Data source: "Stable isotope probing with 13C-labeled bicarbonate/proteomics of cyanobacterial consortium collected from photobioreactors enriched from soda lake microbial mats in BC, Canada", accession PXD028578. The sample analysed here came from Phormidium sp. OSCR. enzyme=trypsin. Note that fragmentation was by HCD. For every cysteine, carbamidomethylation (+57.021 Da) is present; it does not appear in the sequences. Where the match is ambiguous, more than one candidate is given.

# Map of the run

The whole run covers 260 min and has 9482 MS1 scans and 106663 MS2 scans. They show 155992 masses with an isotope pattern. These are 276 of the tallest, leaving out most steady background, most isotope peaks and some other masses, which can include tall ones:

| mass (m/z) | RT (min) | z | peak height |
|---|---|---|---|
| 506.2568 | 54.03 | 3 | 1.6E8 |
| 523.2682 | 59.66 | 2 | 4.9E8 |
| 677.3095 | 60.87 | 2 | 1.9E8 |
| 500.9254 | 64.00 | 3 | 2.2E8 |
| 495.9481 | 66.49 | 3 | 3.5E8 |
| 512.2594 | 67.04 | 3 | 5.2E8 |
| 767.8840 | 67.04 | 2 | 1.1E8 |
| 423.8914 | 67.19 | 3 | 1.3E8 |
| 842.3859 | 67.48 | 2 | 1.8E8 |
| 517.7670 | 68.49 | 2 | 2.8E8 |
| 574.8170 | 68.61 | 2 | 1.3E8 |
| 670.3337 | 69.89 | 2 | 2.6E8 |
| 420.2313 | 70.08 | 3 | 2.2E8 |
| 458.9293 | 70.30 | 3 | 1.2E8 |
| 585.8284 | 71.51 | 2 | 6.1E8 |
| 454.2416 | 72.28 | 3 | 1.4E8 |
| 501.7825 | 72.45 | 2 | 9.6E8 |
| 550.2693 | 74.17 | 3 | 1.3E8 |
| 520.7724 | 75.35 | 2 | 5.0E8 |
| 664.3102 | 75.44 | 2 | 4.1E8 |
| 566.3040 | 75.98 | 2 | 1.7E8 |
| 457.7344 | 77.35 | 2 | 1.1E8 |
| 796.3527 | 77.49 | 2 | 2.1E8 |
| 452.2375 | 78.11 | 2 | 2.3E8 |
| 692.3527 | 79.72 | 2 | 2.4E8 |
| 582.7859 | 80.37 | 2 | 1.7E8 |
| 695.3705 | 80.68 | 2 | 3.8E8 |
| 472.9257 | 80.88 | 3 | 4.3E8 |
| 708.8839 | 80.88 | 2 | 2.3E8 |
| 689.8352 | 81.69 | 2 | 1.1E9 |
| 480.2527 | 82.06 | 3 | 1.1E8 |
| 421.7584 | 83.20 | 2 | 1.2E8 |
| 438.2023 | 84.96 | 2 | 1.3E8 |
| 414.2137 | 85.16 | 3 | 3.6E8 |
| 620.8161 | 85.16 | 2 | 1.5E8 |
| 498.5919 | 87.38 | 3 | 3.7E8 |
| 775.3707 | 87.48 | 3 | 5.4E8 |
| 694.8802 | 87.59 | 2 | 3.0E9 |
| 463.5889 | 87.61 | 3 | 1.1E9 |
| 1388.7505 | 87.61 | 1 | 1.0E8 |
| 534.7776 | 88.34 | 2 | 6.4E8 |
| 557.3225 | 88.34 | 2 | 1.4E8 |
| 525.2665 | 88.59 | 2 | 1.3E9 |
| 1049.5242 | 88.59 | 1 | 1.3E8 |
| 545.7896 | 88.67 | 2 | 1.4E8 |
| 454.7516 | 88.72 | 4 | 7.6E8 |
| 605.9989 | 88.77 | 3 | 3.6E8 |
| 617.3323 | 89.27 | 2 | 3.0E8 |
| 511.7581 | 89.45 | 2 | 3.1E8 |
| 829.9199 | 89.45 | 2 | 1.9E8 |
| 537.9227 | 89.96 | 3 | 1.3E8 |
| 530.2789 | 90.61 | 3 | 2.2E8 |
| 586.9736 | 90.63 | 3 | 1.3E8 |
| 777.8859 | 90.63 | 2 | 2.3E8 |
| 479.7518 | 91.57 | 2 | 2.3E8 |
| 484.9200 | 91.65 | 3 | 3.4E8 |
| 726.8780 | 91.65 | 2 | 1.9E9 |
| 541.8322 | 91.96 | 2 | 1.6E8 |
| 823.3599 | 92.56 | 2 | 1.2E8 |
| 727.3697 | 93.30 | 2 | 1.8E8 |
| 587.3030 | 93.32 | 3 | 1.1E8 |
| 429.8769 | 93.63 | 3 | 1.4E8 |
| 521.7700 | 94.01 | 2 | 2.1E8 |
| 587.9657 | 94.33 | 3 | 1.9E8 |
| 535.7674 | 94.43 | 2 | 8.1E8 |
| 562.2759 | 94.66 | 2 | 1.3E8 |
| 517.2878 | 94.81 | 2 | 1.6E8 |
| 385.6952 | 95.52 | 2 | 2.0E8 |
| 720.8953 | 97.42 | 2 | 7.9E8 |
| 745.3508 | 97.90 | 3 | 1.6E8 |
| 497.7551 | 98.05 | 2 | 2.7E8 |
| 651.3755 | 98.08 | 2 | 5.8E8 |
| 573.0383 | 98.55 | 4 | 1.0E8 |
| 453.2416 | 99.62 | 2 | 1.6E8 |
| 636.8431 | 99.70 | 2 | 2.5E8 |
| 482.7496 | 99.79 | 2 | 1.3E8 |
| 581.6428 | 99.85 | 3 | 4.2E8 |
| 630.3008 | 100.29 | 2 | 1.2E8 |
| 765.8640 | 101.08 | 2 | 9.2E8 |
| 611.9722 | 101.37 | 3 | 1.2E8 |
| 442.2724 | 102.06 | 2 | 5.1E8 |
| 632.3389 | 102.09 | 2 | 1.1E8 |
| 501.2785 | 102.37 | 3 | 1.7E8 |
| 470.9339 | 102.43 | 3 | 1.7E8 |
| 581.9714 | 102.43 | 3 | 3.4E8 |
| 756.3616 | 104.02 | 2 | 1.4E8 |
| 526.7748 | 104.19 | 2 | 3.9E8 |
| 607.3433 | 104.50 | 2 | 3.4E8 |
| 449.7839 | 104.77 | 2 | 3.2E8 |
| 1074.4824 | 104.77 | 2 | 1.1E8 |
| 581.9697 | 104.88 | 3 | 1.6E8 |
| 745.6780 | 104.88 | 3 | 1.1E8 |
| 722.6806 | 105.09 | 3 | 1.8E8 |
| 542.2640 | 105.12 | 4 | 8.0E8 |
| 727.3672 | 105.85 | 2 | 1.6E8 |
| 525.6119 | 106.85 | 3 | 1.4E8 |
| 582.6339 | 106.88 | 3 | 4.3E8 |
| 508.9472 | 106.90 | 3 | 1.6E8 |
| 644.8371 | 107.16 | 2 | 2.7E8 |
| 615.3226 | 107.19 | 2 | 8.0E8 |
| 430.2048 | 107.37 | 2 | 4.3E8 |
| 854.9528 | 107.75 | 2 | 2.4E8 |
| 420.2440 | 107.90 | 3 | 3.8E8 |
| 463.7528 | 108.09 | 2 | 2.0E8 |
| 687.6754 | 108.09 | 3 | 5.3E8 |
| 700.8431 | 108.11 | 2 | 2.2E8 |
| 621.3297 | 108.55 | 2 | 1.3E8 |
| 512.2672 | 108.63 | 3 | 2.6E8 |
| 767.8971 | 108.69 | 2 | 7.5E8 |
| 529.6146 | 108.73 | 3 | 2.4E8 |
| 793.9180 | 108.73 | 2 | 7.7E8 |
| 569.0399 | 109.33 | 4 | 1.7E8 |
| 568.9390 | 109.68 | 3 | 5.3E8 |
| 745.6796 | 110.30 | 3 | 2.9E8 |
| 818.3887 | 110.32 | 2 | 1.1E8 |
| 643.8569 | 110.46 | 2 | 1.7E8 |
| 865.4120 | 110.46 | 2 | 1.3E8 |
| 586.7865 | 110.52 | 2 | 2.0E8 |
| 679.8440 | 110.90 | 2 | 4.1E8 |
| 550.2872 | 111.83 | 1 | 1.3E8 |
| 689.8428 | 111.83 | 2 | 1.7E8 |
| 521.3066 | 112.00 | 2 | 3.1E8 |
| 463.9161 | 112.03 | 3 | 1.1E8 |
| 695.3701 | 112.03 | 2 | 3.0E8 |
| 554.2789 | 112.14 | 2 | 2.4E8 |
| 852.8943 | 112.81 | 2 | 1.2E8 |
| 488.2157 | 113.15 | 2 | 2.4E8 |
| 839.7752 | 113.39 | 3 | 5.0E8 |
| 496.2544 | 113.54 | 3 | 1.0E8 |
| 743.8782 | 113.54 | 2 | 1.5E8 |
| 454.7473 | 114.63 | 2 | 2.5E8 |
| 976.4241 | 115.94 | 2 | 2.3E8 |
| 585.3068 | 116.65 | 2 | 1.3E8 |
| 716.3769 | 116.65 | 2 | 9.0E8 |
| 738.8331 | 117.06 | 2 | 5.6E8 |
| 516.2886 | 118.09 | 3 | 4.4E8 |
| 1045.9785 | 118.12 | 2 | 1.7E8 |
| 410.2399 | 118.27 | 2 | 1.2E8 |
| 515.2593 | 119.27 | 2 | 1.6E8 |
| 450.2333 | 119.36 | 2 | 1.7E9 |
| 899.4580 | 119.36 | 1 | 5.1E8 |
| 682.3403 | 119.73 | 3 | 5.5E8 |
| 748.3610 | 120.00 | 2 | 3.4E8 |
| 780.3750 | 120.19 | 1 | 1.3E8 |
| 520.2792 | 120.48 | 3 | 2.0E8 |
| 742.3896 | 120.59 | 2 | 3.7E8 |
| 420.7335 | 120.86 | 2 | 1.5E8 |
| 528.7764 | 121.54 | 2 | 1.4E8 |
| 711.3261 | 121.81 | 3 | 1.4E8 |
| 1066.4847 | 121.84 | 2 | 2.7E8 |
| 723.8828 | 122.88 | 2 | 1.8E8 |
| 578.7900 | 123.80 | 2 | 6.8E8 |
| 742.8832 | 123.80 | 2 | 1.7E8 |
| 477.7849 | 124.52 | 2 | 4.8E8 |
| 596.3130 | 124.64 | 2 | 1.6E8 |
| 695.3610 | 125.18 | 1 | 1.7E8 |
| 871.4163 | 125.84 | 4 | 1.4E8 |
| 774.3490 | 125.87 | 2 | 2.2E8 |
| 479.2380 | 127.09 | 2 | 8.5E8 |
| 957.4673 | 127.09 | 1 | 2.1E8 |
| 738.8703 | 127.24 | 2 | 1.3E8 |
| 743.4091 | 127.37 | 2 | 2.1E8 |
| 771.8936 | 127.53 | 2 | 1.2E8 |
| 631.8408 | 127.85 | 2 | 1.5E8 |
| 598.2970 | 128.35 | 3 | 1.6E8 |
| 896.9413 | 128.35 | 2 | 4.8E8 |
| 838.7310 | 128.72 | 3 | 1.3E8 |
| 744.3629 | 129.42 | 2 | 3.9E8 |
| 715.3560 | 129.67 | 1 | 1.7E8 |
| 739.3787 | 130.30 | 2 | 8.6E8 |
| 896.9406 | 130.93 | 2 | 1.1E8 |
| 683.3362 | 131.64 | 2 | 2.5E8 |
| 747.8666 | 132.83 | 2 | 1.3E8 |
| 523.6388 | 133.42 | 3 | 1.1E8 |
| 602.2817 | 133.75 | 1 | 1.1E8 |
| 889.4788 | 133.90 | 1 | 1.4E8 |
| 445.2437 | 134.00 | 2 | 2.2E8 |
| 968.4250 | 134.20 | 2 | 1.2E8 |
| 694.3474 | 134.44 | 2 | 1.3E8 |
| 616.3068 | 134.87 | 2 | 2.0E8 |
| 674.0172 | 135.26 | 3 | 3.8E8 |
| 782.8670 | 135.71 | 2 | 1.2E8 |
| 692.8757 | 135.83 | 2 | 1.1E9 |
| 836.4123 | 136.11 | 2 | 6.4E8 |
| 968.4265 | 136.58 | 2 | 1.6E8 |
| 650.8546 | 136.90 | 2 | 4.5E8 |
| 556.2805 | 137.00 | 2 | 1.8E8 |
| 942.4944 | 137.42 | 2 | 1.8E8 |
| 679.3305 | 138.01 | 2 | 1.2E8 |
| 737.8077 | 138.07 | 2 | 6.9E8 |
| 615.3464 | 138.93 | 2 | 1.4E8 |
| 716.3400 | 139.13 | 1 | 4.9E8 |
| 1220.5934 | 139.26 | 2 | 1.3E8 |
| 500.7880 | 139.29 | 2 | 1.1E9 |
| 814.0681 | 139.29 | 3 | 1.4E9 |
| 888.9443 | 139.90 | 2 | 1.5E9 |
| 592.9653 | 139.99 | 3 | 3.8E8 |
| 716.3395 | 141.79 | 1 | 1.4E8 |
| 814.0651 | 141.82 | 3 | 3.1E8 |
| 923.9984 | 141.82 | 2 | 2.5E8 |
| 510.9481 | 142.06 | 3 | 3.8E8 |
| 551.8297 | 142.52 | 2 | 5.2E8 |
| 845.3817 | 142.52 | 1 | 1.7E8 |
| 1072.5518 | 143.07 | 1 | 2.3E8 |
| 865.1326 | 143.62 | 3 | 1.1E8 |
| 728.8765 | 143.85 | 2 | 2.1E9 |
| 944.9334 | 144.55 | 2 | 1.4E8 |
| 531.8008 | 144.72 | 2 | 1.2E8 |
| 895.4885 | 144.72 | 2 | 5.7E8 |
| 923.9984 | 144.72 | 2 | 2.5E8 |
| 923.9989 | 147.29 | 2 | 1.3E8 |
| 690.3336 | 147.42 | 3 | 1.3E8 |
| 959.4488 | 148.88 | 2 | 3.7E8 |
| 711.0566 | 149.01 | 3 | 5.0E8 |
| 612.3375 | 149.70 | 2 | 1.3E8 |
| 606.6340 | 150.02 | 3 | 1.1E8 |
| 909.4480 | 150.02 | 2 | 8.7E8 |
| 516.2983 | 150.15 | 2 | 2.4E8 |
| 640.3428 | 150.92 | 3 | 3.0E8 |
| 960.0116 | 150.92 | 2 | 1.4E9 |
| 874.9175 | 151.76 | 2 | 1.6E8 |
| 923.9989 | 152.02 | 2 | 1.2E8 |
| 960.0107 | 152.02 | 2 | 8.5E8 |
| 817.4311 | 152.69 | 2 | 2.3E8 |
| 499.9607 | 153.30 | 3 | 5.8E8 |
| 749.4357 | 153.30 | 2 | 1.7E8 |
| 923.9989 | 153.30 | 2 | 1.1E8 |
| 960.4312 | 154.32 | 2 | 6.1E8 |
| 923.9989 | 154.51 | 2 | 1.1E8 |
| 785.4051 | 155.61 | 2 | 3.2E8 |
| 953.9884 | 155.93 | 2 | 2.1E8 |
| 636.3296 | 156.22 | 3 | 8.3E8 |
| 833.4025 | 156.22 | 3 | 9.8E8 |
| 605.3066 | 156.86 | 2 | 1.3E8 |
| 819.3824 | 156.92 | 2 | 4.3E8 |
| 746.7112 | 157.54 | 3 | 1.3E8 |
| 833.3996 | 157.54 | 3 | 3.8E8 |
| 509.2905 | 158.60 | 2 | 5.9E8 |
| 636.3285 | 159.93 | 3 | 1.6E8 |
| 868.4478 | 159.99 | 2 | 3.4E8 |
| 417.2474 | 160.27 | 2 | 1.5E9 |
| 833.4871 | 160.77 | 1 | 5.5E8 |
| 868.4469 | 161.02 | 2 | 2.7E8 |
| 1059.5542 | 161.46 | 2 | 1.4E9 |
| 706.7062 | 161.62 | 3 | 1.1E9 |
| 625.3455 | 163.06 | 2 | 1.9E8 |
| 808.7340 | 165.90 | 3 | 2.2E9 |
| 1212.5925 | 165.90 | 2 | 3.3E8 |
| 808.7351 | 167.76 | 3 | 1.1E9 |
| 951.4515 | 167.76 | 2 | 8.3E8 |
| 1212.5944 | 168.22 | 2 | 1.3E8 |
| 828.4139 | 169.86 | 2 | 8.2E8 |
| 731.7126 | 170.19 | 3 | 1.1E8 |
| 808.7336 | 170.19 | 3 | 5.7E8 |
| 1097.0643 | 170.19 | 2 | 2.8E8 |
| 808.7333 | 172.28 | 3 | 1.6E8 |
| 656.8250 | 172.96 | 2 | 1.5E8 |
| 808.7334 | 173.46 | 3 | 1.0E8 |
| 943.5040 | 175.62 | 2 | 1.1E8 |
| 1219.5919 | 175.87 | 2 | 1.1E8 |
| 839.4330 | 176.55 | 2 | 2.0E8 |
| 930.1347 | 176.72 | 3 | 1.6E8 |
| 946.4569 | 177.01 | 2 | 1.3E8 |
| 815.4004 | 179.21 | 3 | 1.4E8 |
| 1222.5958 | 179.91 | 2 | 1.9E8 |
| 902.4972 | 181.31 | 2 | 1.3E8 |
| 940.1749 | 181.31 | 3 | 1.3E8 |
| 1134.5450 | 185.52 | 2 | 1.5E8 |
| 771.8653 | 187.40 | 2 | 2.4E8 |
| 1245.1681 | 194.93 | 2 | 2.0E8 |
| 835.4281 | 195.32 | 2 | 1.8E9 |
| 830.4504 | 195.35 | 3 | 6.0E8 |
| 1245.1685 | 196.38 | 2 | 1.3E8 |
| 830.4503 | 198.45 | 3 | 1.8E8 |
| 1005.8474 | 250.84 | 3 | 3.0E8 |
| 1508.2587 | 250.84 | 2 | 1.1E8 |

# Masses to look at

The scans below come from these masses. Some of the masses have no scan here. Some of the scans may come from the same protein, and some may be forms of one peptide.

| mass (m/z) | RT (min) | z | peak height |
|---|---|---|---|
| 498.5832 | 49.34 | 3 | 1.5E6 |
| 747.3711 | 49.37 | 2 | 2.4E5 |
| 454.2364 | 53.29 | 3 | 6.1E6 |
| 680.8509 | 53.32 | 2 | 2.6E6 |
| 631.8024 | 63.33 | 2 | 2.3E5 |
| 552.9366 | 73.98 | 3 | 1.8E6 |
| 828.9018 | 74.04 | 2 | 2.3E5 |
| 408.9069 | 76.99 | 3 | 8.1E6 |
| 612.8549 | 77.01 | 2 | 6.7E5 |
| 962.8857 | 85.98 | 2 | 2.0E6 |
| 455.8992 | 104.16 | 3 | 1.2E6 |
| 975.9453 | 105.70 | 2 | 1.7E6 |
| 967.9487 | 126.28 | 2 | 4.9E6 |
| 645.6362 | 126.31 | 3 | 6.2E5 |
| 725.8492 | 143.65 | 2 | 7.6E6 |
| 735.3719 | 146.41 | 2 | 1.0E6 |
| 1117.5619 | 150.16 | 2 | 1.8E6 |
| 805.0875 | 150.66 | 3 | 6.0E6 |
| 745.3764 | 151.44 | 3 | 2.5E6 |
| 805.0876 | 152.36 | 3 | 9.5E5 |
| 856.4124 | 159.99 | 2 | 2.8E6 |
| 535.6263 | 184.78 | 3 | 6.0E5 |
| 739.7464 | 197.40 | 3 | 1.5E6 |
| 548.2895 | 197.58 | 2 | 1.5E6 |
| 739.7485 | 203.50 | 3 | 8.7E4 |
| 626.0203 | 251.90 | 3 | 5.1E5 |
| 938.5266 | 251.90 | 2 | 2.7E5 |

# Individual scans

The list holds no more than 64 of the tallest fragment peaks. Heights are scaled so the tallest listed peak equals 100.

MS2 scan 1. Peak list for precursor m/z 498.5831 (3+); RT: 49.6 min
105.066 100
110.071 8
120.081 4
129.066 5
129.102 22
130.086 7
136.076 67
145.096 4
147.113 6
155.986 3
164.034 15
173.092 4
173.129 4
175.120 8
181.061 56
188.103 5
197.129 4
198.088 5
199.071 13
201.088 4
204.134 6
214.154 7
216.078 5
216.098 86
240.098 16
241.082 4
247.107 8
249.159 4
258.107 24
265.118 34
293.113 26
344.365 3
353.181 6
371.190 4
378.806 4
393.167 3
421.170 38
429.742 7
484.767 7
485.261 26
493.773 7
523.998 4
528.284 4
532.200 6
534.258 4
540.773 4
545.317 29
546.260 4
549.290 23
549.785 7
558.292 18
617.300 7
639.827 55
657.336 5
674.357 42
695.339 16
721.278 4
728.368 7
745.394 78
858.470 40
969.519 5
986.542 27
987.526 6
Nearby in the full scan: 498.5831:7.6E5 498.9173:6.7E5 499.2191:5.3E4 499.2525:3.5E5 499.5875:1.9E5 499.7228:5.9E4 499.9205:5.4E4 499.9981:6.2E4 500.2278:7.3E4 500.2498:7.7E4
Top hit: SQYEQLAEQNRK
Confidence: 99%
From: Keratin, type I cytoskeletal 10 (KRT10, P13645, Homo sapiens) (or a close relative), a common contaminant
Labelled peaks: 216.098 (b2), 745.394 (y6), 136.076 (Y immonium), 639.827 (y10++), 674.357 (y5), 858.470 (y7), 421.170 (QYE internal), 265.118 (YE-CO internal), 545.317 (y4), 986.542 (y8), 485.261 (y8-NH3++), 293.113 (YE internal), 258.107 (EQ internal), 549.290 (y9-H2O++), 129.102 (y1-H2O), 558.292 (y9++), 695.339 (y11-NH3++), 240.098 (EQ-H2O internal), 199.071 (b2-NH3), 728.368 (y6-NH3), 484.767 (y8-H2O++), 493.773 (y8++), 130.086 (y1-NH3), 549.785 (y9-NH3++), 429.742 (y7++), 147.113 (y1), 353.181 (EQL-H2O internal), 198.088 (b2-H2O), 188.103 (a2), 969.519 (y8-NH3), 657.336 (y5-NH3), 534.258 (YEQL internal), 173.092 (AE-CO internal), 201.088 (AE internal), 371.190 (EQL internal), 528.284 (y4-NH3)

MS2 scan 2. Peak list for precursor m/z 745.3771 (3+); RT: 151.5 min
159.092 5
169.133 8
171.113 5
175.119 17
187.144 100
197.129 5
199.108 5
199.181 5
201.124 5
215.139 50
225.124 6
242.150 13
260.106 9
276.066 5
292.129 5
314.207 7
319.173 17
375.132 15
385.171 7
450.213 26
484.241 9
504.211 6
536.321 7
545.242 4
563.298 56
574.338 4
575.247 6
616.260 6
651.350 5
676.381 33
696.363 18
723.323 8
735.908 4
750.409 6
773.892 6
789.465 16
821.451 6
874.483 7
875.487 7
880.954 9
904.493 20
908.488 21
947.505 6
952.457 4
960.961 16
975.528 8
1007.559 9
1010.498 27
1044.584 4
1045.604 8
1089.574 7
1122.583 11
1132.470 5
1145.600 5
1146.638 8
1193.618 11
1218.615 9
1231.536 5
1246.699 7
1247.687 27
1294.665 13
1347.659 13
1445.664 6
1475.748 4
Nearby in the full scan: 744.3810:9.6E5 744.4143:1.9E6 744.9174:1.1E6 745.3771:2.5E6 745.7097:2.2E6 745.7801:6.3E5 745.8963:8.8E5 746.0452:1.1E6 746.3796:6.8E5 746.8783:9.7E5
Top hit: TIVCDVAKEENADLIIMGSR
Confidence: 99%
Labelled peaks: 187.144 (a2), 563.298 (y5), 215.139 (b2), 676.381 (y6), 1010.498 (y18++), 450.213 (y4), 904.493 (y8), 319.173 (y3), 175.119 (y1), 960.961 (y17++), 789.465 (y7), 375.132 (VCD internal), 1347.659 (y12), 880.954 (y16++), 1218.615 (y11), 260.106 (VC internal), 975.528 (y9), 314.207 (b3), 1089.574 (y10), 773.892 (y14++), 1445.664 (b13), 197.129 (b2-H2O), 276.066 (CD internal), 171.113 (VA internal), 952.457 (y17-NH3++), 1475.748 (y13)

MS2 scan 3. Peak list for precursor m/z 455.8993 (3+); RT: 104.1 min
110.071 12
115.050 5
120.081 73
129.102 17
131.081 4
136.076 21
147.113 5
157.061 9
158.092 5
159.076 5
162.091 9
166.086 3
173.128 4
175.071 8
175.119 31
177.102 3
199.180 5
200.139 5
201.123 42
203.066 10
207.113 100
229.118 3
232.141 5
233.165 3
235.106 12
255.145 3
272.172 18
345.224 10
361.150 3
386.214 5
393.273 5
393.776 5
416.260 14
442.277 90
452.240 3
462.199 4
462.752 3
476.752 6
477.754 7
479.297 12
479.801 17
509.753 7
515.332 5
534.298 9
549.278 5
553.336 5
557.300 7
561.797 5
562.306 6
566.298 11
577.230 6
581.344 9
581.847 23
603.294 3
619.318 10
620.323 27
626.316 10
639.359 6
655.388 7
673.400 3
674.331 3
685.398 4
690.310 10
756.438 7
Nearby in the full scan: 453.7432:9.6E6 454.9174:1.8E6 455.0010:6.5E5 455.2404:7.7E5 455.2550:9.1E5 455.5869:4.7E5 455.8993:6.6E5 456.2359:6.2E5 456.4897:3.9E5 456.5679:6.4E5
Top hit: SFLDM(+15.99)AKDPGLR
Confidence: 99%
Labelled peaks: 207.113 (a2), 442.277 (y4), 120.081 (F immonium), 201.123 (LD-CO internal), 175.119 (y1), 235.106 (b2), 566.298 (y10++), 345.224 (y3), 534.298 (y10-CH4SO++), 756.438 (y7), 477.754 (y9-CH4SO++), 557.300 (y5), 509.753 (y9++), 158.092 (y1-NH3), 200.139 (AK internal), 685.398 (y6), 462.199 (DM(+15.99)AK internal), 229.118 (LD internal), 452.240 (y8++)

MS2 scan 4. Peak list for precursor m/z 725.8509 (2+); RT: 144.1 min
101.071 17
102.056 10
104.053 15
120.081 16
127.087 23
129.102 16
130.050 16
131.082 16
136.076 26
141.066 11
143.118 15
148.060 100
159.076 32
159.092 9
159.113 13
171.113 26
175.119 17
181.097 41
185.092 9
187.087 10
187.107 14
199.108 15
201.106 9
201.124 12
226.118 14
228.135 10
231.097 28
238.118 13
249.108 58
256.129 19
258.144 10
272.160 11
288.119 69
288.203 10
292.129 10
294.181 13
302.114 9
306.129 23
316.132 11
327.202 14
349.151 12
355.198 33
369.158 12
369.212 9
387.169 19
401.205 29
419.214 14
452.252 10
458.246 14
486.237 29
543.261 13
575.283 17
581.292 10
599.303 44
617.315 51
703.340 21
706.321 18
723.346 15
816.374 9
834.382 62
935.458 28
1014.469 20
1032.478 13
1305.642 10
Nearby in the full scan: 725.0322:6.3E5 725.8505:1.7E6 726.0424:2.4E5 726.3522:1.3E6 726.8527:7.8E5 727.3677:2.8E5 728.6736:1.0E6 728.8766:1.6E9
Top hit: MPSAVGYQPTLGTE
Confidence: 99%
Labelled peaks: 148.060 (y1), 288.119 (y3-H2O), 834.382 (b8), 249.108 (y2), 617.315 (y6), 599.303 (y6-H2O), 181.097 (PT-H2O internal), 355.198 (PSAV internal), 159.076 (SA internal), 401.205 (y4-H2O), 486.237 (b5), 231.097 (y2-H2O), 171.113 (AV internal), 136.076 (Y immonium), 306.129 (y3), 1014.469 (b10-H2O), 256.129 (PSA internal), 387.169 (b4), 706.321 (b7), 101.071 (Q immonium), 575.283 (PSAVGY internal), 130.050 (y1-H2O), 131.082 (SA-CO internal), 143.118 (AV-CO internal), 104.053 (M immonium), 199.108 (PT internal), 458.246 (a5), 226.118 (QP internal), 419.214 (y4), 238.118 (PSA-H2O internal), 543.261 (b6), 1032.478 (b10), 349.151 (GYQ internal), 369.158 (b4-H2O), 272.160 (TLG internal), 316.132 (b3), 141.066 (SA-H2O internal), 258.144 (SAV internal), 102.056 (E immonium), 228.135 (AVG internal), 292.129 (YQ internal), 816.374 (b8-H2O), 185.092 (PS internal), 201.106 (a2), 369.212 (PTLG internal)

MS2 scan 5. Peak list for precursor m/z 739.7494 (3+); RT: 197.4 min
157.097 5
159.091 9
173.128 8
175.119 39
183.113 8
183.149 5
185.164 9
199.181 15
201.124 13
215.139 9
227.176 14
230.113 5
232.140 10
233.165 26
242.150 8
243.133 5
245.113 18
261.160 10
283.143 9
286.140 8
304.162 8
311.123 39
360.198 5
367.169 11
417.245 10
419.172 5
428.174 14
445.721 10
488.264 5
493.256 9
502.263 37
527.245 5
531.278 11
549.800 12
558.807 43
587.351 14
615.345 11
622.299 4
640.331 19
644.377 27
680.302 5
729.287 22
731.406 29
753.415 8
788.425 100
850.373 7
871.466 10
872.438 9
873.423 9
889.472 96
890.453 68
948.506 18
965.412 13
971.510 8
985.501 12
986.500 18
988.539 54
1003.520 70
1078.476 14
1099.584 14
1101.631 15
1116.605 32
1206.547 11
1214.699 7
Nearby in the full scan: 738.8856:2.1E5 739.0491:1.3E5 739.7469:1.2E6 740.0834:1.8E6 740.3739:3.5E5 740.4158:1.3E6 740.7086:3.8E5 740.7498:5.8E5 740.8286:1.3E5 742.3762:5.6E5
Top hit: QTHPDTPLILLVTGSGGLLER
Confidence: 99%
Labelled peaks: 788.425 (y8), 889.472 (y9), 1003.520 (b9), 988.539 (y10), 558.807 (b10++), 175.119 (y1), 502.263 (b9++), 1116.605 (b10), 731.406 (y7), 644.377 (y6), 986.500 (b9-NH3), 199.181 (LI-CO internal), 1101.631 (y11), 1099.584 (b10-NH3), 587.351 (y5), 227.176 (LI internal), 201.124 (VT internal), 985.501 (b9-H2O), 549.800 (b10-H2O++), 615.345 (b11++), 367.169 (b3), 417.245 (y3), 871.466 (y9-H2O), 445.721 (b8++), 215.139 (LE-CO internal), 493.256 (b9-H2O++), 173.128 (VT-CO internal), 304.162 (y2), 183.113 (VT-H2O internal), 971.510 (y10-NH3), 1214.699 (y12), 680.302 (b6), 230.113 (b2), 243.133 (LE internal)

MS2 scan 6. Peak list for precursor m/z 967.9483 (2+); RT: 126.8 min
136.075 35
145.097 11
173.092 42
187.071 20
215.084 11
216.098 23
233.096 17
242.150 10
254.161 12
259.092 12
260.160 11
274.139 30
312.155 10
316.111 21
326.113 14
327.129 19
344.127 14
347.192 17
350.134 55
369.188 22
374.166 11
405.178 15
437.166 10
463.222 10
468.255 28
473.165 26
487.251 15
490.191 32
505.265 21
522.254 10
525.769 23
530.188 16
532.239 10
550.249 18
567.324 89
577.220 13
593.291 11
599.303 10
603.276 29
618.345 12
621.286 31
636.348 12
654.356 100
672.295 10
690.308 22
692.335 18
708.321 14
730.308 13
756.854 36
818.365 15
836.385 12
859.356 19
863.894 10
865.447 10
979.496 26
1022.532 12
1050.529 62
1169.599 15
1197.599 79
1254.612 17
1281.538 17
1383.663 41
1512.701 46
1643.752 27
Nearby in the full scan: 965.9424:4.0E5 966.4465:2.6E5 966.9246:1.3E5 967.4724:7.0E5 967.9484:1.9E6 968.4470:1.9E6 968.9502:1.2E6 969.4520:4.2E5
Top hit: RPDVVSPGGNAFGEEMTAT
Confidence: 99%
Labelled peaks: 654.356 (b6), 567.324 (b5), 1197.599 (b12), 1050.529 (b11), 1512.701 (b15), 173.092 (y2-H2O), 1383.663 (b14), 756.854 (b15++), 274.139 (y3-H2O), 468.255 (b4), 1643.752 (b16), 979.496 (b10), 525.769 (b11++), 369.188 (b3), 316.111 (GEE internal), 187.071 (GE internal), 692.335 (b14++), 1281.538 (y13), 1254.612 (b13), 233.096 (MT internal), 405.178 (y4-H2O), 1169.599 (a12), 1022.532 (a11), 636.348 (b6-H2O), 254.161 (b2), 259.092 (EE internal), 215.084 (MT-H2O internal), 312.155 (PDV internal), 599.303 (b12++), 863.894 (b17-H2O++), 865.447 (b9)

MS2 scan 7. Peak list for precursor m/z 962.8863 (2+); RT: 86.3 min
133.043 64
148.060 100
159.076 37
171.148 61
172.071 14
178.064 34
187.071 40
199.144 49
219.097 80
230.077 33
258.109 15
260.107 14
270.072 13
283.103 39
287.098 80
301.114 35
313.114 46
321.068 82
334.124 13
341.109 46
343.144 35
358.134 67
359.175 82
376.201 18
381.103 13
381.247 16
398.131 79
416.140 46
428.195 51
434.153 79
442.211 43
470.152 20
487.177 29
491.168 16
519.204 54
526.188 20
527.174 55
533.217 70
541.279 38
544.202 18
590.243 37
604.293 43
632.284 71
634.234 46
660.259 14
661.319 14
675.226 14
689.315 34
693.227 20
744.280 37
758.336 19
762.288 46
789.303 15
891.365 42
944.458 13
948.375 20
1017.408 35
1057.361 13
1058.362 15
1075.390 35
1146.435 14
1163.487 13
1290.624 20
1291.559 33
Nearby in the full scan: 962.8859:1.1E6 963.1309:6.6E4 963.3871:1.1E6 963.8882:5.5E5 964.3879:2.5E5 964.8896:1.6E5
Top hit: VVCCLGSDGSQQEGNDAE
Confidence: 99%
Labelled peaks: 148.060 (y1), 359.175 (b3), 219.097 (y2), 287.098 (GND internal), 434.153 (CCL internal), 632.284 (b5), 533.217 (VCCL internal), 358.134 (GNDA internal), 133.043 (C(cam) immonium), 171.148 (a2), 519.204 (b4), 199.144 (b2), 634.234 (y6), 416.140 (EGND internal), 762.288 (y7), 604.293 (a5), 891.365 (b8), 283.103 (EGN-H2O internal), 744.280 (y7-H2O), 1017.408 (b10-H2O), 301.114 (EGN internal), 689.315 (b6), 1291.559 (b12), 487.177 (y5-H2O), 948.375 (b9), 758.336 (b7-H2O), 1146.435 (b11-NH3), 661.319 (a6), 1163.487 (b11), 334.124 (y3)

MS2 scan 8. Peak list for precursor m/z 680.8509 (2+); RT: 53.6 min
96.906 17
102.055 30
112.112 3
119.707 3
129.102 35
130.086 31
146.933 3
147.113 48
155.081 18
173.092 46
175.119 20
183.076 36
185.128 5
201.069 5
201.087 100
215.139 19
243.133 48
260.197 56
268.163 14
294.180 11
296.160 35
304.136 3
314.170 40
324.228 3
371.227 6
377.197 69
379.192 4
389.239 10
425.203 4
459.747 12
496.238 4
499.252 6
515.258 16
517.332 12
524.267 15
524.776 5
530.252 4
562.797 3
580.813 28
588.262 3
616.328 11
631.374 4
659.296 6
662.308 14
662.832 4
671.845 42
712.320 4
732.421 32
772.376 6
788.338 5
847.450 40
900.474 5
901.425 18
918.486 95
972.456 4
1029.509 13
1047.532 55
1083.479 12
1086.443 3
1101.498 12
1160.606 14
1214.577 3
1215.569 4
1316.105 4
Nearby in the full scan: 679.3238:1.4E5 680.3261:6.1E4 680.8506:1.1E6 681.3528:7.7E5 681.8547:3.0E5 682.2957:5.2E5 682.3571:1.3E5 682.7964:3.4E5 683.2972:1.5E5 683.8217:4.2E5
Top hit: EALEADTNKEIK
Confidence: 99%
Labelled peaks: 201.087 (b2), 918.486 (y8), 260.197 (y2), 1047.532 (y9), 147.113 (y1), 243.133 (LE internal), 173.092 (a2), 671.845 (prec-H2O++), 847.450 (y7), 314.170 (b3), 183.076 (b2-H2O), 129.102 (y1-H2O), 296.160 (b3-H2O), 732.421 (y6), 130.086 (y1-NH3), 102.055 (a1), 580.813 (y10++), 215.139 (LE-CO internal), 515.258 (y9-H2O++), 524.267 (y9++), 1160.606 (y10), 1029.509 (y9-H2O), 459.747 (y8++), 1083.479 (b10-H2O), 1101.498 (b10), 517.332 (y4), 616.328 (y11++), 389.239 (y3), 371.227 (y3-H2O), 185.128 (AL internal), 900.474 (y8-H2O), 425.203 (b4-H2O), 631.374 (y5), 972.456 (b9), 712.320 (b7-H2O), 1215.569 (b11 M+1), 496.238 (b5-H2O), 1214.577 (b11)

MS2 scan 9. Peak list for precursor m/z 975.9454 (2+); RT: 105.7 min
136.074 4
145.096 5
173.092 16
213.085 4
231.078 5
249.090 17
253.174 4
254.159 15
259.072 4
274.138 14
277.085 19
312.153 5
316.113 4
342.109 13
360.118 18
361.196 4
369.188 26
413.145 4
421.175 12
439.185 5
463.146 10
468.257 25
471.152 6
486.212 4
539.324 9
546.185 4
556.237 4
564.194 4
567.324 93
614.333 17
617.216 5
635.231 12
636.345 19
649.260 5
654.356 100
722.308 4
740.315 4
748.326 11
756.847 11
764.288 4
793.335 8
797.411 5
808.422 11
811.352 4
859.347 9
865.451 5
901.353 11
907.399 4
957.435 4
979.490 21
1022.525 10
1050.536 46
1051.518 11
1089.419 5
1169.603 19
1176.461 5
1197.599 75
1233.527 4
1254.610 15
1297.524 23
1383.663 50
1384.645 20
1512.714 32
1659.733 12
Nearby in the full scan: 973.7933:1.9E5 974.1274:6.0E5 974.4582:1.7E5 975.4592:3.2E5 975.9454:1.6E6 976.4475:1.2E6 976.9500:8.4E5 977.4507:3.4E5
Against scan 6, the neutral mass is about 15.99 Da heavier. The peaks in common include scan 6's b9, b10, b11, b12, b13, b14, b15 and b15++. Shifted by that mass: that scan's b16 to 1659.733, y13 to 1297.524.
Top hit: RPDVVSPGGNAFGEEM(+15.99)TAT
Confidence: 99%
Labelled peaks: 654.356 (b6), 567.324 (b5), 1197.599 (b12), 1383.663 (b14), 1050.536 (b11), 1512.714 (b15), 369.188 (b3), 468.257 (b4), 1297.524 (y13), 979.490 (b10), 636.345 (b6-H2O), 277.085 (EM(+15.99) internal), 1169.603 (a12), 249.090 (M(+15.99)T internal), 173.092 (y2-H2O), 254.159 (b2), 1254.610 (b13), 274.138 (y3-H2O), 421.175 (y4-H2O), 1659.733 (b16), 808.422 (b8), 756.847 (b15++), 901.353 (y8), 463.146 (GEEM(+15.99) internal), 865.451 (b9), 439.185 (y4), 312.153 (PDV internal), 231.078 (M(+15.99)T-H2O internal), 316.113 (GEE internal), 213.085 (PD internal), 907.399 (b18-H2O++), 1233.527 (y13-CH4SO), 259.072 (EM(+15.99)-H2O internal)

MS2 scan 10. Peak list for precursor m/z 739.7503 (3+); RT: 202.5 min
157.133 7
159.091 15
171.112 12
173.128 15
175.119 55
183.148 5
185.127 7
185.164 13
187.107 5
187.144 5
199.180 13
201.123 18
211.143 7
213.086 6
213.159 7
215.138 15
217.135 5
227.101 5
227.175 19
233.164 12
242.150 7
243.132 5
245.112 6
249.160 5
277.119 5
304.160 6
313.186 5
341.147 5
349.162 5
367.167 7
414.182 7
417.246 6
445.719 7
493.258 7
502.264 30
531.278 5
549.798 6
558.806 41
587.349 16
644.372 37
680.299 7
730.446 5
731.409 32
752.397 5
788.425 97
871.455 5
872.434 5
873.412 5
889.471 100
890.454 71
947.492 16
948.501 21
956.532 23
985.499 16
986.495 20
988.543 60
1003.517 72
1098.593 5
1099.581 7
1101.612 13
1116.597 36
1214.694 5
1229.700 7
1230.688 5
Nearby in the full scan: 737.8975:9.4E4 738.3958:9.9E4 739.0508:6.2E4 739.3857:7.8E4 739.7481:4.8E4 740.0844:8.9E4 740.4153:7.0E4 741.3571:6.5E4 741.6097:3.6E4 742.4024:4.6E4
The same precursor as scan 5, but 5 min later. Recurring here: scan 5's y5, y6, y7, y8, y9, y10, y11 and y12.
Top hit: QTHPDTPLILLVTGSGGLLER
Confidence: 90%
Labelled peaks: 889.471 (y9), 788.425 (y8), 1003.517 (b9), 988.543 (y10), 175.119 (y1), 558.806 (b10++), 644.372 (y6), 1116.597 (b10), 731.409 (y7), 502.264 (b9++), 986.495 (b9-NH3), 227.175 (LI internal), 201.123 (VT internal), 985.499 (b9-H2O), 587.349 (y5), 215.138 (LE-CO internal), 173.128 (VT-CO internal), 199.180 (LI-CO internal), 1101.612 (y11), 185.164 (LV-CO internal), 171.112 (GL internal), 445.719 (b8++), 1099.581 (b10-NH3), 493.258 (b9-H2O++), 367.167 (b3), 680.299 (b6), 211.143 (PL internal), 1229.700 (b11), 213.159 (LV internal), 213.086 (b2-NH3), 549.798 (b10-H2O++), 417.246 (y3), 304.160 (y2), 243.132 (LE internal), 871.455 (y9-H2O), 1098.593 (b10-H2O), 183.148 (PL-CO internal), 873.412 (b8-NH3), 1214.694 (y12), 872.434 (b8-H2O), 349.162 (b3-H2O)

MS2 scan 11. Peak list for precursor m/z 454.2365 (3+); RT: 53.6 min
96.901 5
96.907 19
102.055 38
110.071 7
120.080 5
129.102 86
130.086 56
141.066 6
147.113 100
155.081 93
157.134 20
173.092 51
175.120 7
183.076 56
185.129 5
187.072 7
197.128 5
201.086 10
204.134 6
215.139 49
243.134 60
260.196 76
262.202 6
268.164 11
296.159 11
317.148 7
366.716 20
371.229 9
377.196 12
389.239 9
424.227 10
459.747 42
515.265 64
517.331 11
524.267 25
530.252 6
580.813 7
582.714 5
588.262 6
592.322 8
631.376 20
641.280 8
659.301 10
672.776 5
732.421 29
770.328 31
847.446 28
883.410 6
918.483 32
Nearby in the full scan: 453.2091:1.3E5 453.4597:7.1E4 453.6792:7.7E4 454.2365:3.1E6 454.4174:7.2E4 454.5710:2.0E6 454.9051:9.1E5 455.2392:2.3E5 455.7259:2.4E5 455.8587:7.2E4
Same neutral mass as scan 8, at another charge and at about the same time. The peaks in common include scan 8's y4, y5, y6, y7, y8, y8++, y9++ and y10++.
Top hit: EALEADTNKEIK
Confidence: 99%
Labelled peaks: 147.113 (y1), 129.102 (y1-H2O), 260.196 (y2), 515.265 (y9-H2O++), 243.134 (LE internal), 183.076 (b2-H2O), 130.086 (y1-NH3), 173.092 (a2), 215.139 (LE-CO internal), 459.747 (y8++), 102.055 (a1), 918.483 (y8), 732.421 (y6), 847.446 (y7), 524.267 (y9++), 157.134 (AL-CO internal), 366.716 (y6++), 631.376 (y5), 517.331 (y4), 296.159 (b3-H2O), 424.227 (y7++), 201.086 (b2), 371.229 (y3-H2O), 389.239 (y3), 580.813 (y10++), 187.072 (AD internal), 185.129 (AL internal)

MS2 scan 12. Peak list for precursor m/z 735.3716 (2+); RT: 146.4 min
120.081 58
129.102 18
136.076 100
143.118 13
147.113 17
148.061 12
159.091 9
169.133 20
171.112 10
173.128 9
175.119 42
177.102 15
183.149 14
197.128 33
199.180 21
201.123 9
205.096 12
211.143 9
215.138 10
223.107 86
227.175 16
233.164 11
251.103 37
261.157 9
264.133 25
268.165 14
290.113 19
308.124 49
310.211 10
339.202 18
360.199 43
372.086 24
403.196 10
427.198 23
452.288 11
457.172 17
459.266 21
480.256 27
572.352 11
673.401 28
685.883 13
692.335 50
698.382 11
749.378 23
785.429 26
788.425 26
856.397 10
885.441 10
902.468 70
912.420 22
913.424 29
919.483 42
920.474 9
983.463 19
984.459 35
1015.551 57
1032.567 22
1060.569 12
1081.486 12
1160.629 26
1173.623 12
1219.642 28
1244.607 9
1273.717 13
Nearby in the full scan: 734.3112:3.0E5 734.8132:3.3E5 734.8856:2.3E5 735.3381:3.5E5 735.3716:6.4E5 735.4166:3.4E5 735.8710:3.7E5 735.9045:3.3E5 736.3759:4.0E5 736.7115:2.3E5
Top hit: SYGFLNDTLVGQR
Confidence: 99%
Labelled peaks: 136.076 (Y immonium), 223.107 (a2), 902.468 (y8), 120.081 (F immonium), 1015.551 (y9), 308.124 (b3), 360.199 (y3), 175.119 (y1), 251.103 (b2), 197.128 (TL-H2O internal), 1219.642 (y11), 673.401 (y6), 788.425 (y7), 459.266 (y4), 290.113 (b3-H2O), 177.102 (GF-CO internal), 205.096 (GF internal), 572.352 (y5), 233.164 (FL-CO internal), 215.138 (TL internal), 885.441 (y8-NH3), 261.157 (FL internal)

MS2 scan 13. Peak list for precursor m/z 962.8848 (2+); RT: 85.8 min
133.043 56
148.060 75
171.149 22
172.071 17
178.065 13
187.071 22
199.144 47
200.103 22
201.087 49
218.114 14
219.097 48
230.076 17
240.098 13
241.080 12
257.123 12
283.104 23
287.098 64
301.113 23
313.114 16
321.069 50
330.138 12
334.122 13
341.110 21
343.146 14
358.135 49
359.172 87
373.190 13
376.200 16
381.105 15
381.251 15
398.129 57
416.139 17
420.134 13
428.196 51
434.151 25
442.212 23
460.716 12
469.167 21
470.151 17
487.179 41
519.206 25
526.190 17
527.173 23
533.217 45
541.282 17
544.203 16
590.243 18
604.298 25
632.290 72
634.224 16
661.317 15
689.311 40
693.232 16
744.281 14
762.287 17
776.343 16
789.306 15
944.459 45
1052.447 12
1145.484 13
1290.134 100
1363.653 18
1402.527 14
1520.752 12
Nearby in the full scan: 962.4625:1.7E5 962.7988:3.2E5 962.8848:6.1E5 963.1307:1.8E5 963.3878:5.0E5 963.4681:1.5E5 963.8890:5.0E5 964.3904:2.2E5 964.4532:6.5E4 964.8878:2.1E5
Same precursor as scan 7. The peaks in common include that scan's b3, b4, b5, b6, y1, y2, y3 and y7.
Top hit: VVCCLGSDGSQQEGNDAE
Confidence: 99%
Labelled peaks: 359.172 (b3), 148.060 (y1), 632.290 (b5), 287.098 (GND internal), 133.043 (C(cam) immonium), 358.135 (GNDA internal), 201.087 (y2-H2O), 219.097 (y2), 199.144 (b2), 533.217 (VCCL internal), 487.179 (y5-H2O), 689.311 (b6), 519.206 (b4), 434.151 (CCL internal), 604.298 (a5), 301.113 (EGN internal), 283.104 (EGN-H2O internal), 171.149 (a2), 762.287 (y7), 416.139 (EGND internal), 776.343 (b7), 661.317 (a6), 744.281 (y7-H2O), 420.134 (VCC internal), 334.122 (y3)

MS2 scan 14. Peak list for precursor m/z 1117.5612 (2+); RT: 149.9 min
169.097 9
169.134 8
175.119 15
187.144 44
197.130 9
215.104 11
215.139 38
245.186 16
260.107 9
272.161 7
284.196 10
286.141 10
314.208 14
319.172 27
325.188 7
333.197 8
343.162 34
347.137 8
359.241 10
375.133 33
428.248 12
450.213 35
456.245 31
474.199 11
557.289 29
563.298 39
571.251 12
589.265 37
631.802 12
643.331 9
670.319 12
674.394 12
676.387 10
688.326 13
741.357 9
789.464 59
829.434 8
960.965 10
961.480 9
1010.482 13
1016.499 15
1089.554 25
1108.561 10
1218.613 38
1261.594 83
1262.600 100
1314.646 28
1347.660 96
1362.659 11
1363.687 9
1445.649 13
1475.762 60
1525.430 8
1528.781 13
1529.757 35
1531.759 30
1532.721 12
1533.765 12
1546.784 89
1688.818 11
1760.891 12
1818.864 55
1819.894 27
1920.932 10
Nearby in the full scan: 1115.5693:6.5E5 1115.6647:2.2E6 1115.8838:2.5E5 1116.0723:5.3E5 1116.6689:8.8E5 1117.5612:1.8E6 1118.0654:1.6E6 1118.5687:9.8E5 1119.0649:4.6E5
The same neutral mass as scan 2, in a different charge state, but 2 min earlier. Shared peaks include scan 2's y6, y7, y10, y11, y12, y13, y17++ and y18++.
Top hit: TIVCDVAKEENADLIIMGSR
Confidence: 99%
Labelled peaks: 1347.660 (y12), 1546.784 (y14), 1475.762 (y13), 789.464 (y7), 187.144 (a2), 563.298 (y5), 215.139 (b2), 1218.613 (y11), 589.265 (b5), 450.213 (y4), 1529.757 (y14-NH3), 375.133 (VCD internal), 319.172 (y3), 1089.554 (y10), 175.119 (y1), 1016.499 (b9), 314.208 (b3), 1528.781 (y14-H2O), 1010.482 (y18++), 688.326 (b6), 1445.649 (b13), 670.319 (b6-H2O), 571.251 (b5-H2O), 428.248 (VAKE internal), 1760.891 (y16), 474.199 (VCDV internal), 215.104 (DV internal), 1920.932 (y17), 1108.561 (prec-H2O++), 286.141 (DVA internal), 676.387 (y6), 960.965 (y17++), 741.357 (b7-H2O), 197.130 (b2-H2O), 260.107 (VC internal)

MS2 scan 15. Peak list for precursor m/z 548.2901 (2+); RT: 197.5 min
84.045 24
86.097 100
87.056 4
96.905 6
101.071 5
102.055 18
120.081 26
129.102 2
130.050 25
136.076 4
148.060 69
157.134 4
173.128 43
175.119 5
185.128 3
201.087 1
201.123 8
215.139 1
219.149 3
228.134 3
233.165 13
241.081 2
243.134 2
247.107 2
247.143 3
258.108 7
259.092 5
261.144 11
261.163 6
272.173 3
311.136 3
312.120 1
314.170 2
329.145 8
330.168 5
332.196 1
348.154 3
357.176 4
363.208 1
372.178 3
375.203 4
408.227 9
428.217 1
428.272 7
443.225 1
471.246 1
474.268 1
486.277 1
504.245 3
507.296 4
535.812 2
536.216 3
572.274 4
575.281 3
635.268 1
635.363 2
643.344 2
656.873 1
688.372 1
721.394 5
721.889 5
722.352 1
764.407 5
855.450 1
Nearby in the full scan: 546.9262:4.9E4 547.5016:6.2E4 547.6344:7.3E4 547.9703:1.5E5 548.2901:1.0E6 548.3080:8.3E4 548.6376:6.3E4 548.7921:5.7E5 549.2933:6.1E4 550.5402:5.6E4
Top hit: FLFVQEAIE
Confidence: 99%
Labelled peaks: 86.097 (L/I immonium), 148.060 (y1), 120.081 (F immonium), 130.050 (y1-H2O), 84.045 (E-H2O immonium), 102.055 (E immonium), 233.165 (a2), 261.144 (y2), 408.227 (b3), 329.145 (QEA internal), 258.108 (QE internal), 261.163 (b2), 764.407 (b6), 101.071 (Q immonium), 157.134 (AI-CO internal), 507.296 (b4), 375.203 (FVQ internal), 357.176 (VQE internal), 185.128 (AI internal), 228.134 (VQ internal), 504.245 (FVQE internal), 247.143 (FV internal), 311.136 (QEA-H2O internal), 219.149 (FV-CO internal), 243.134 (y2-H2O), 314.170 (y3-H2O), 635.363 (b5), 428.217 (VQEA internal), 201.087 (EA internal)

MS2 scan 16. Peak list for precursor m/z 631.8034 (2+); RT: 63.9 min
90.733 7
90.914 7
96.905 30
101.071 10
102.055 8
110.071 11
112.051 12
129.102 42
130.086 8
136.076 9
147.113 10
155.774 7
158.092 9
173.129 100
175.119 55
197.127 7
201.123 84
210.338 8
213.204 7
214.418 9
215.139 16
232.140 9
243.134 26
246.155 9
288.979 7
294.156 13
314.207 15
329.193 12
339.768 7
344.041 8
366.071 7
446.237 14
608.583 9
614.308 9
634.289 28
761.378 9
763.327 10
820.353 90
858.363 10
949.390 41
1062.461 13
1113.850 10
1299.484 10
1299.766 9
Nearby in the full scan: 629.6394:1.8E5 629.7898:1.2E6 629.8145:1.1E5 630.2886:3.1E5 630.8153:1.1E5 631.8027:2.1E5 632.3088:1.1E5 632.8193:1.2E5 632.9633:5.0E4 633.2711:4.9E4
Top hit: SLLEGEGSSGGGGR
Confidence: 95%
From: Keratin, type I cytoskeletal 10 (KRT10, P13645, Homo sapiens) (or a close relative), a common contaminant
Labelled peaks: 173.129 (a2), 820.353 (y10), 201.123 (b2), 175.119 (y1), 949.390 (y11), 634.289 (y8), 243.134 (LE internal), 215.139 (LE-CO internal), 314.207 (b3), 763.327 (y9), 158.092 (y1-NH3), 232.140 (y2), 102.055 (E immonium)

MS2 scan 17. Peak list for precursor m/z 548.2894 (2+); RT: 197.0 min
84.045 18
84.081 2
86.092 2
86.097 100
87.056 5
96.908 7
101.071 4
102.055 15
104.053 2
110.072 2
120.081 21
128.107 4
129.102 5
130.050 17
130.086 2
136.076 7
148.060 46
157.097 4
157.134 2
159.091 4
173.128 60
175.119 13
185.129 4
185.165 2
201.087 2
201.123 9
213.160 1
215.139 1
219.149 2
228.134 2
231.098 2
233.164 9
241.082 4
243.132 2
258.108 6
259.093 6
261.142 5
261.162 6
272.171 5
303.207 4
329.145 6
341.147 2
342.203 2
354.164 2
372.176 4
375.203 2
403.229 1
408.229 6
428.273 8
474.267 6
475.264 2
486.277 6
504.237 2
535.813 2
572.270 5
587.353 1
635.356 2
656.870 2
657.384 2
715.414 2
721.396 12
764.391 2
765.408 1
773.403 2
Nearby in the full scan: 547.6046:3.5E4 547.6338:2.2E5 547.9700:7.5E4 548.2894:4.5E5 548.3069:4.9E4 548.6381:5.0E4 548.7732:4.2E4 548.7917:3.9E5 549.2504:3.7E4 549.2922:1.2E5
Same precursor as scan 15. Recurring here: scan 15's b2, b3, b5, b6, y1 and y2.
Top hit: FLFVQEAIE
Confidence: 99%
Labelled peaks: 86.097 (L/I immonium), 148.060 (y1), 120.081 (F immonium), 84.045 (E-H2O immonium), 130.050 (y1-H2O), 102.055 (E immonium), 233.164 (a2), 258.108 (QE internal), 329.145 (QEA internal), 408.229 (b3), 261.162 (b2), 261.142 (y2), 101.071 (Q immonium), 185.129 (AI internal), 157.134 (AI-CO internal), 375.203 (FVQ internal), 228.134 (VQ internal), 243.132 (y2-H2O), 201.087 (EA internal), 764.391 (b6), 635.356 (b5)

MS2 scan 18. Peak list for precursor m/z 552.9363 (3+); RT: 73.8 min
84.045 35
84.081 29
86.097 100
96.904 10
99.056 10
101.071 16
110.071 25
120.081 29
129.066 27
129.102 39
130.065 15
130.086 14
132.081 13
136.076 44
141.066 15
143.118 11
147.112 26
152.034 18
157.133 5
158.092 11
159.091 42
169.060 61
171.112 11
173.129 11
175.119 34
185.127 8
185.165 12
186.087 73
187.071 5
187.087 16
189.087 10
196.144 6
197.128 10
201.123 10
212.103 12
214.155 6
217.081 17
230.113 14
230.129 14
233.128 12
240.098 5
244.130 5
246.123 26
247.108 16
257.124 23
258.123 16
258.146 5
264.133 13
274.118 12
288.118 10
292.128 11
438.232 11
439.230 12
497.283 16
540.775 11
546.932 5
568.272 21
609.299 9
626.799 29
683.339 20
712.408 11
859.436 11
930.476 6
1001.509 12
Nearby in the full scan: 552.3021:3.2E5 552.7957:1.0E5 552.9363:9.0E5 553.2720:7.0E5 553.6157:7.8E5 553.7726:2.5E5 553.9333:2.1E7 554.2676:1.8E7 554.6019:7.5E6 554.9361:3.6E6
Top hit: QYLGDREGAVETYR
Confidence: 90%
Labelled peaks: 86.097 (L/I immonium), 136.076 (Y immonium), 84.045 (E-H2O immonium), 175.119 (y1), 626.799 (y11++), 568.272 (y4), 683.339 (y12++), 101.071 (a1), 264.133 (a2), 274.118 (b2-H2O), 439.230 (y3), 292.128 (b2), 540.775 (y9++), 158.092 (y1-NH3), 546.932 (prec-H2O+++)

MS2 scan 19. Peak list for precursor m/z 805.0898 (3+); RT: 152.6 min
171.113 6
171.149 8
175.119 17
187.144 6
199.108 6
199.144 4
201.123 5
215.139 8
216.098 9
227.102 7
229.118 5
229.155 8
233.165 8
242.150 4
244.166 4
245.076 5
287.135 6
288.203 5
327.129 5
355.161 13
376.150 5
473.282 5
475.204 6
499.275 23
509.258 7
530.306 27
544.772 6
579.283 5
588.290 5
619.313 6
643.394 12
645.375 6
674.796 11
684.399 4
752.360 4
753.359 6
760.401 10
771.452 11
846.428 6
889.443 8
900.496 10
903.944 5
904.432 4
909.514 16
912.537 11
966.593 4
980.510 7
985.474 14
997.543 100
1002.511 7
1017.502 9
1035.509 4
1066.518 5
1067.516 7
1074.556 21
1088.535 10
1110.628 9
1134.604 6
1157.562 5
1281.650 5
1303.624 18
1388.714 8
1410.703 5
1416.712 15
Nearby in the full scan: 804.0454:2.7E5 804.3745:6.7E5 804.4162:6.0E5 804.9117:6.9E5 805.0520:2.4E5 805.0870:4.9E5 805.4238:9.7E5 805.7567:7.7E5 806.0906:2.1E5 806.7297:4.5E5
Top hit: IDRFLDEQASQLPEQLGGQIR
Confidence: 99%
Labelled peaks: 997.543 (y9), 530.306 (y5), 499.275 (y9++), 1303.624 (b11), 175.119 (y1), 1416.712 (b12), 355.161 (PEQ internal), 643.394 (y6), 771.452 (y7), 760.401 (b6), 1088.535 (b9), 900.496 (y8), 1110.628 (y10), 1017.502 (b8), 216.098 (SQ internal), 889.443 (b7), 1388.714 (a12), 227.102 (PE internal), 980.510 (y9-NH3), 509.258 (b8++), 645.375 (b5), 199.108 (PE-CO internal), 171.113 (LG internal), 544.772 (b9++), 287.135 (QAS internal), 1157.562 (b10-H2O), 201.123 (a2), 288.203 (y2), 588.290 (b10++), 229.118 (b2), 579.283 (b10-H2O++), 245.076 (DE internal), 473.282 (y4), 242.150 (QL internal)

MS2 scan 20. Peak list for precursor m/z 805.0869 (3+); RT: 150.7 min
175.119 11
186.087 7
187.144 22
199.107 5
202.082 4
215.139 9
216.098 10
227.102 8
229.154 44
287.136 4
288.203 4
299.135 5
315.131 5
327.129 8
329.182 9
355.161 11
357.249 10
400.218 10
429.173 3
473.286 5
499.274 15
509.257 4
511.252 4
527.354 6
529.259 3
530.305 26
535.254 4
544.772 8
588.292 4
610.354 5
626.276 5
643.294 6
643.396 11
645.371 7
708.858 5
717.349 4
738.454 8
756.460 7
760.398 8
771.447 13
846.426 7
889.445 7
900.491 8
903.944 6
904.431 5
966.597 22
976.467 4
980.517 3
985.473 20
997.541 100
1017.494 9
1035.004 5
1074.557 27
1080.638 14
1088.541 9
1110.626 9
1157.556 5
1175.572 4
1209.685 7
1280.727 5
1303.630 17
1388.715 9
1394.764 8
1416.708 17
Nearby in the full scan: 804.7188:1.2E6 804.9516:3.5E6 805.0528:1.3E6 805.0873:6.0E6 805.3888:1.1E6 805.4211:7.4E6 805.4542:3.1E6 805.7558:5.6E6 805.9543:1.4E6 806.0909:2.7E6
Same precursor as scan 19, but 2 min earlier. Shared peaks include scan 19's y4, y5, y6, y7, y8, y9, y9++ and y10.
Top hit: IDRFLDEQASQLPEQLGGQIR
Confidence: 99%
Labelled peaks: 997.541 (y9), 530.305 (y5), 1303.630 (b11), 1416.708 (b12), 499.274 (y9++), 771.447 (y7), 355.161 (PEQ internal), 643.396 (y6), 175.119 (y1), 400.218 (ASQL internal), 216.098 (SQ internal), 329.182 (SQL internal), 1088.541 (b9), 1110.626 (y10), 1388.715 (a12), 1017.494 (b8), 227.102 (PE internal), 544.772 (b9++), 760.398 (b6), 900.491 (y8), 889.445 (b7), 186.087 (GQ internal), 645.371 (b5), 473.286 (y4), 1157.556 (b10-H2O), 199.107 (PE-CO internal), 708.858 (b12++), 1175.572 (b10), 509.257 (b8++), 287.136 (QAS internal), 588.292 (b10++), 288.203 (y2), 980.517 (y9-NH3)

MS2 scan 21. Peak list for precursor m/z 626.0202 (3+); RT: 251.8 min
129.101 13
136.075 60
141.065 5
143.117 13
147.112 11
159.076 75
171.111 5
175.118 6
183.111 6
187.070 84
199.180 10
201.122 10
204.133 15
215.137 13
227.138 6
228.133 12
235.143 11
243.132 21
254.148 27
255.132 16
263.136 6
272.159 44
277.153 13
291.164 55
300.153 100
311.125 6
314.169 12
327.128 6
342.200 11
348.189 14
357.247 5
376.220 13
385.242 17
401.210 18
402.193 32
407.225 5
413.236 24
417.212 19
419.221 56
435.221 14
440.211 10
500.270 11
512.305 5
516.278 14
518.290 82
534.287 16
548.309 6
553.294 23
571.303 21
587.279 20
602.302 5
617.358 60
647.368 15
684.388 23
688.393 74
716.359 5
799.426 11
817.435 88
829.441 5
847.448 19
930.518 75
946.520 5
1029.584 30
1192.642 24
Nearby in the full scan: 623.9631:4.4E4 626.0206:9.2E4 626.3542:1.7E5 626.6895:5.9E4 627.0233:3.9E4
Top hit: DALLSALYVLEAVVQSGK
Confidence: 99%
Labelled peaks: 300.153 (b3), 817.435 (y8), 187.070 (b2), 518.290 (y5), 930.518 (y9), 159.076 (a2), 688.393 (y7), 136.075 (Y immonium), 617.358 (y6), 419.221 (y4), 291.164 (y3), 272.159 (a3), 402.193 (y4-NH3), 1029.584 (y10), 1192.642 (y11), 413.236 (b4), 553.294 (b6-H2O), 684.388 (b7), 243.132 (LE internal), 571.303 (b6), 847.448 (b8), 401.210 (y4-H2O), 385.242 (a4), 204.133 (y2), 348.189 (ALY internal), 435.221 (SALY internal), 277.153 (LY internal), 129.101 (y1-H2O), 143.117 (AV-CO internal), 376.220 (LYV internal), 215.137 (LE-CO internal), 314.169 (LEA internal), 228.133 (VQ internal), 799.426 (y8-H2O), 147.112 (y1), 342.200 (VLE internal), 235.143 (YV-CO internal), 500.270 (b5), 201.122 (LS internal), 183.111 (LS-H2O internal), 263.136 (YV internal), 171.111 (AV internal), 829.441 (b8-H2O), 946.520 (b9)

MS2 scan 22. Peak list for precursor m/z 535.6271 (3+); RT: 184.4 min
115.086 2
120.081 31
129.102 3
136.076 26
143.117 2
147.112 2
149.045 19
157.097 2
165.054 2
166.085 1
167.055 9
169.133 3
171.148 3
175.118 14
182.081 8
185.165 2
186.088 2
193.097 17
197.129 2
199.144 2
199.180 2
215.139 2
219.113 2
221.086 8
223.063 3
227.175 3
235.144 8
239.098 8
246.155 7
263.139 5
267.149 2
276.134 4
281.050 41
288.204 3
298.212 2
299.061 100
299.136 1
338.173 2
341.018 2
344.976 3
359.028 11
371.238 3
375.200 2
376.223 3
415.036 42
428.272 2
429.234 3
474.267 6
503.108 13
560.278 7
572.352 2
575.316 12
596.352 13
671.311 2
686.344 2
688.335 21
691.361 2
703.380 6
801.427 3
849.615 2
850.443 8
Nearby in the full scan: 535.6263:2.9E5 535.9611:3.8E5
Top hit: no peptide assigned

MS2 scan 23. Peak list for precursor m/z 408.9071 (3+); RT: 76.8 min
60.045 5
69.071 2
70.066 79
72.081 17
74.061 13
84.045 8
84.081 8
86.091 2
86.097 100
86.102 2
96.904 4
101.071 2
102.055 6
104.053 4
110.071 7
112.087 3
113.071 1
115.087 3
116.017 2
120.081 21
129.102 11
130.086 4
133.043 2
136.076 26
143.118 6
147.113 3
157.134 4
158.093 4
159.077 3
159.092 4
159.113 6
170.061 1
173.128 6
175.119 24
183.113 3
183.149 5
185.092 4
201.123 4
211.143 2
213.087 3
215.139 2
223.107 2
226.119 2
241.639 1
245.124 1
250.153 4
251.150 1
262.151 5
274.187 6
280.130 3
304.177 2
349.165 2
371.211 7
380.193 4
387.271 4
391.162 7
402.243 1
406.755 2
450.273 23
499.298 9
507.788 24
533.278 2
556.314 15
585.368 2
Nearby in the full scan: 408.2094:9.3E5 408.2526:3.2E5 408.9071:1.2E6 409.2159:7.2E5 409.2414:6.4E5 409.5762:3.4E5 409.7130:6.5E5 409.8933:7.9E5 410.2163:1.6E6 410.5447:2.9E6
Top hit: LPDSARPIISR
Confidence: 95%
Labelled peaks: 86.097 (L/I immonium), 70.066 (P immonium), 175.119 (y1), 507.788 (y9++), 450.273 (y8++), 556.314 (y10++), 371.211 (y10+++), 173.128 (IS-CO internal), 183.149 (a2), 60.045 (S immonium), 262.151 (y2), 185.092 (PD-CO internal), 158.093 (y1-NH3), 201.123 (IS internal), 213.087 (PD internal), 183.113 (IS-H2O internal), 112.087 (R-NH3 immonium), 159.077 (SA internal), 585.368 (y5), 406.755 (y7++), 211.143 (b2), 245.124 (y2-NH3)

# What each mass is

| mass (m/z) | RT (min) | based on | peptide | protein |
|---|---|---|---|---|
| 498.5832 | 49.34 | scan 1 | SQYEQLAEQNRK | KRT10 of Homo sapiens (or a close relative), a contaminant |
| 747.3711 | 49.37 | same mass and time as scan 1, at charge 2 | SQYEQLAEQNRK | KRT10 of Homo sapiens (or a close relative), a contaminant |
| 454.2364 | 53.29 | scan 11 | EALEADTNKEIK | - |
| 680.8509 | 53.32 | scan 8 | EALEADTNKEIK | - |
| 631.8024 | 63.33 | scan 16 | SLLEGEGSSGGGGR | KRT10 of Homo sapiens (or a close relative), a contaminant |
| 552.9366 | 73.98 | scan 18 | QYLGDREGAVETYR | - |
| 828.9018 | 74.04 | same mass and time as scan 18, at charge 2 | QYLGDREGAVETYR | - |
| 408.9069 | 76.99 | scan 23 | LPDSARPIISR | - |
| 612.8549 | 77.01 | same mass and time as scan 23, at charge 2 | LPDSARPIISR | - |
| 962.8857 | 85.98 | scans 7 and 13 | VVCCLGSDGSQQEGNDAE | - |
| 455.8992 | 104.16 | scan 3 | SFLDM(+15.99)AKDPGLR | - |
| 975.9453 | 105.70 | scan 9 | RPDVVSPGGNAFGEEM(+15.99)TAT | - |
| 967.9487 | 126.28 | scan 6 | RPDVVSPGGNAFGEEMTAT | - |
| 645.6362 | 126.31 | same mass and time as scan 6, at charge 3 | RPDVVSPGGNAFGEEMTAT | - |
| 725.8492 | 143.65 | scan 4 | MPSAVGYQPTLGTE | - |
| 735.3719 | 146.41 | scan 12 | SYGFLNDTLVGQR | - |
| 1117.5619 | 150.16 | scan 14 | TIVCDVAKEENADLIIMGSR | - |
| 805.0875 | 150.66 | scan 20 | IDRFLDEQASQLPEQLGGQIR | - |
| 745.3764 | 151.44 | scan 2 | TIVCDVAKEENADLIIMGSR | - |
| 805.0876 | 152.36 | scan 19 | IDRFLDEQASQLPEQLGGQIR | - |
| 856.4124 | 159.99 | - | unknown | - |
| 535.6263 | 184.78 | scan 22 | unknown | - |
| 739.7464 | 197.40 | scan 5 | QTHPDTPLILLVTGSGGLLER | - |
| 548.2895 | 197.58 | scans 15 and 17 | FLFVQEAIE | - |
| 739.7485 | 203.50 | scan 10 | QTHPDTPLILLVTGSGGLLER | - |
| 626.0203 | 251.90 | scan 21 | DALLSALYVLEAVVQSGK | - |
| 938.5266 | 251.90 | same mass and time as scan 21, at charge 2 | DALLSALYVLEAVVQSGK | - |

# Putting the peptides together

- Scans 1 and 16: 2 peptides of Keratin, type I cytoskeletal 10 (KRT10, P13645, Homo sapiens), a common contaminant. These scans cover residues 323-334 and 451-464 of its 584 residues.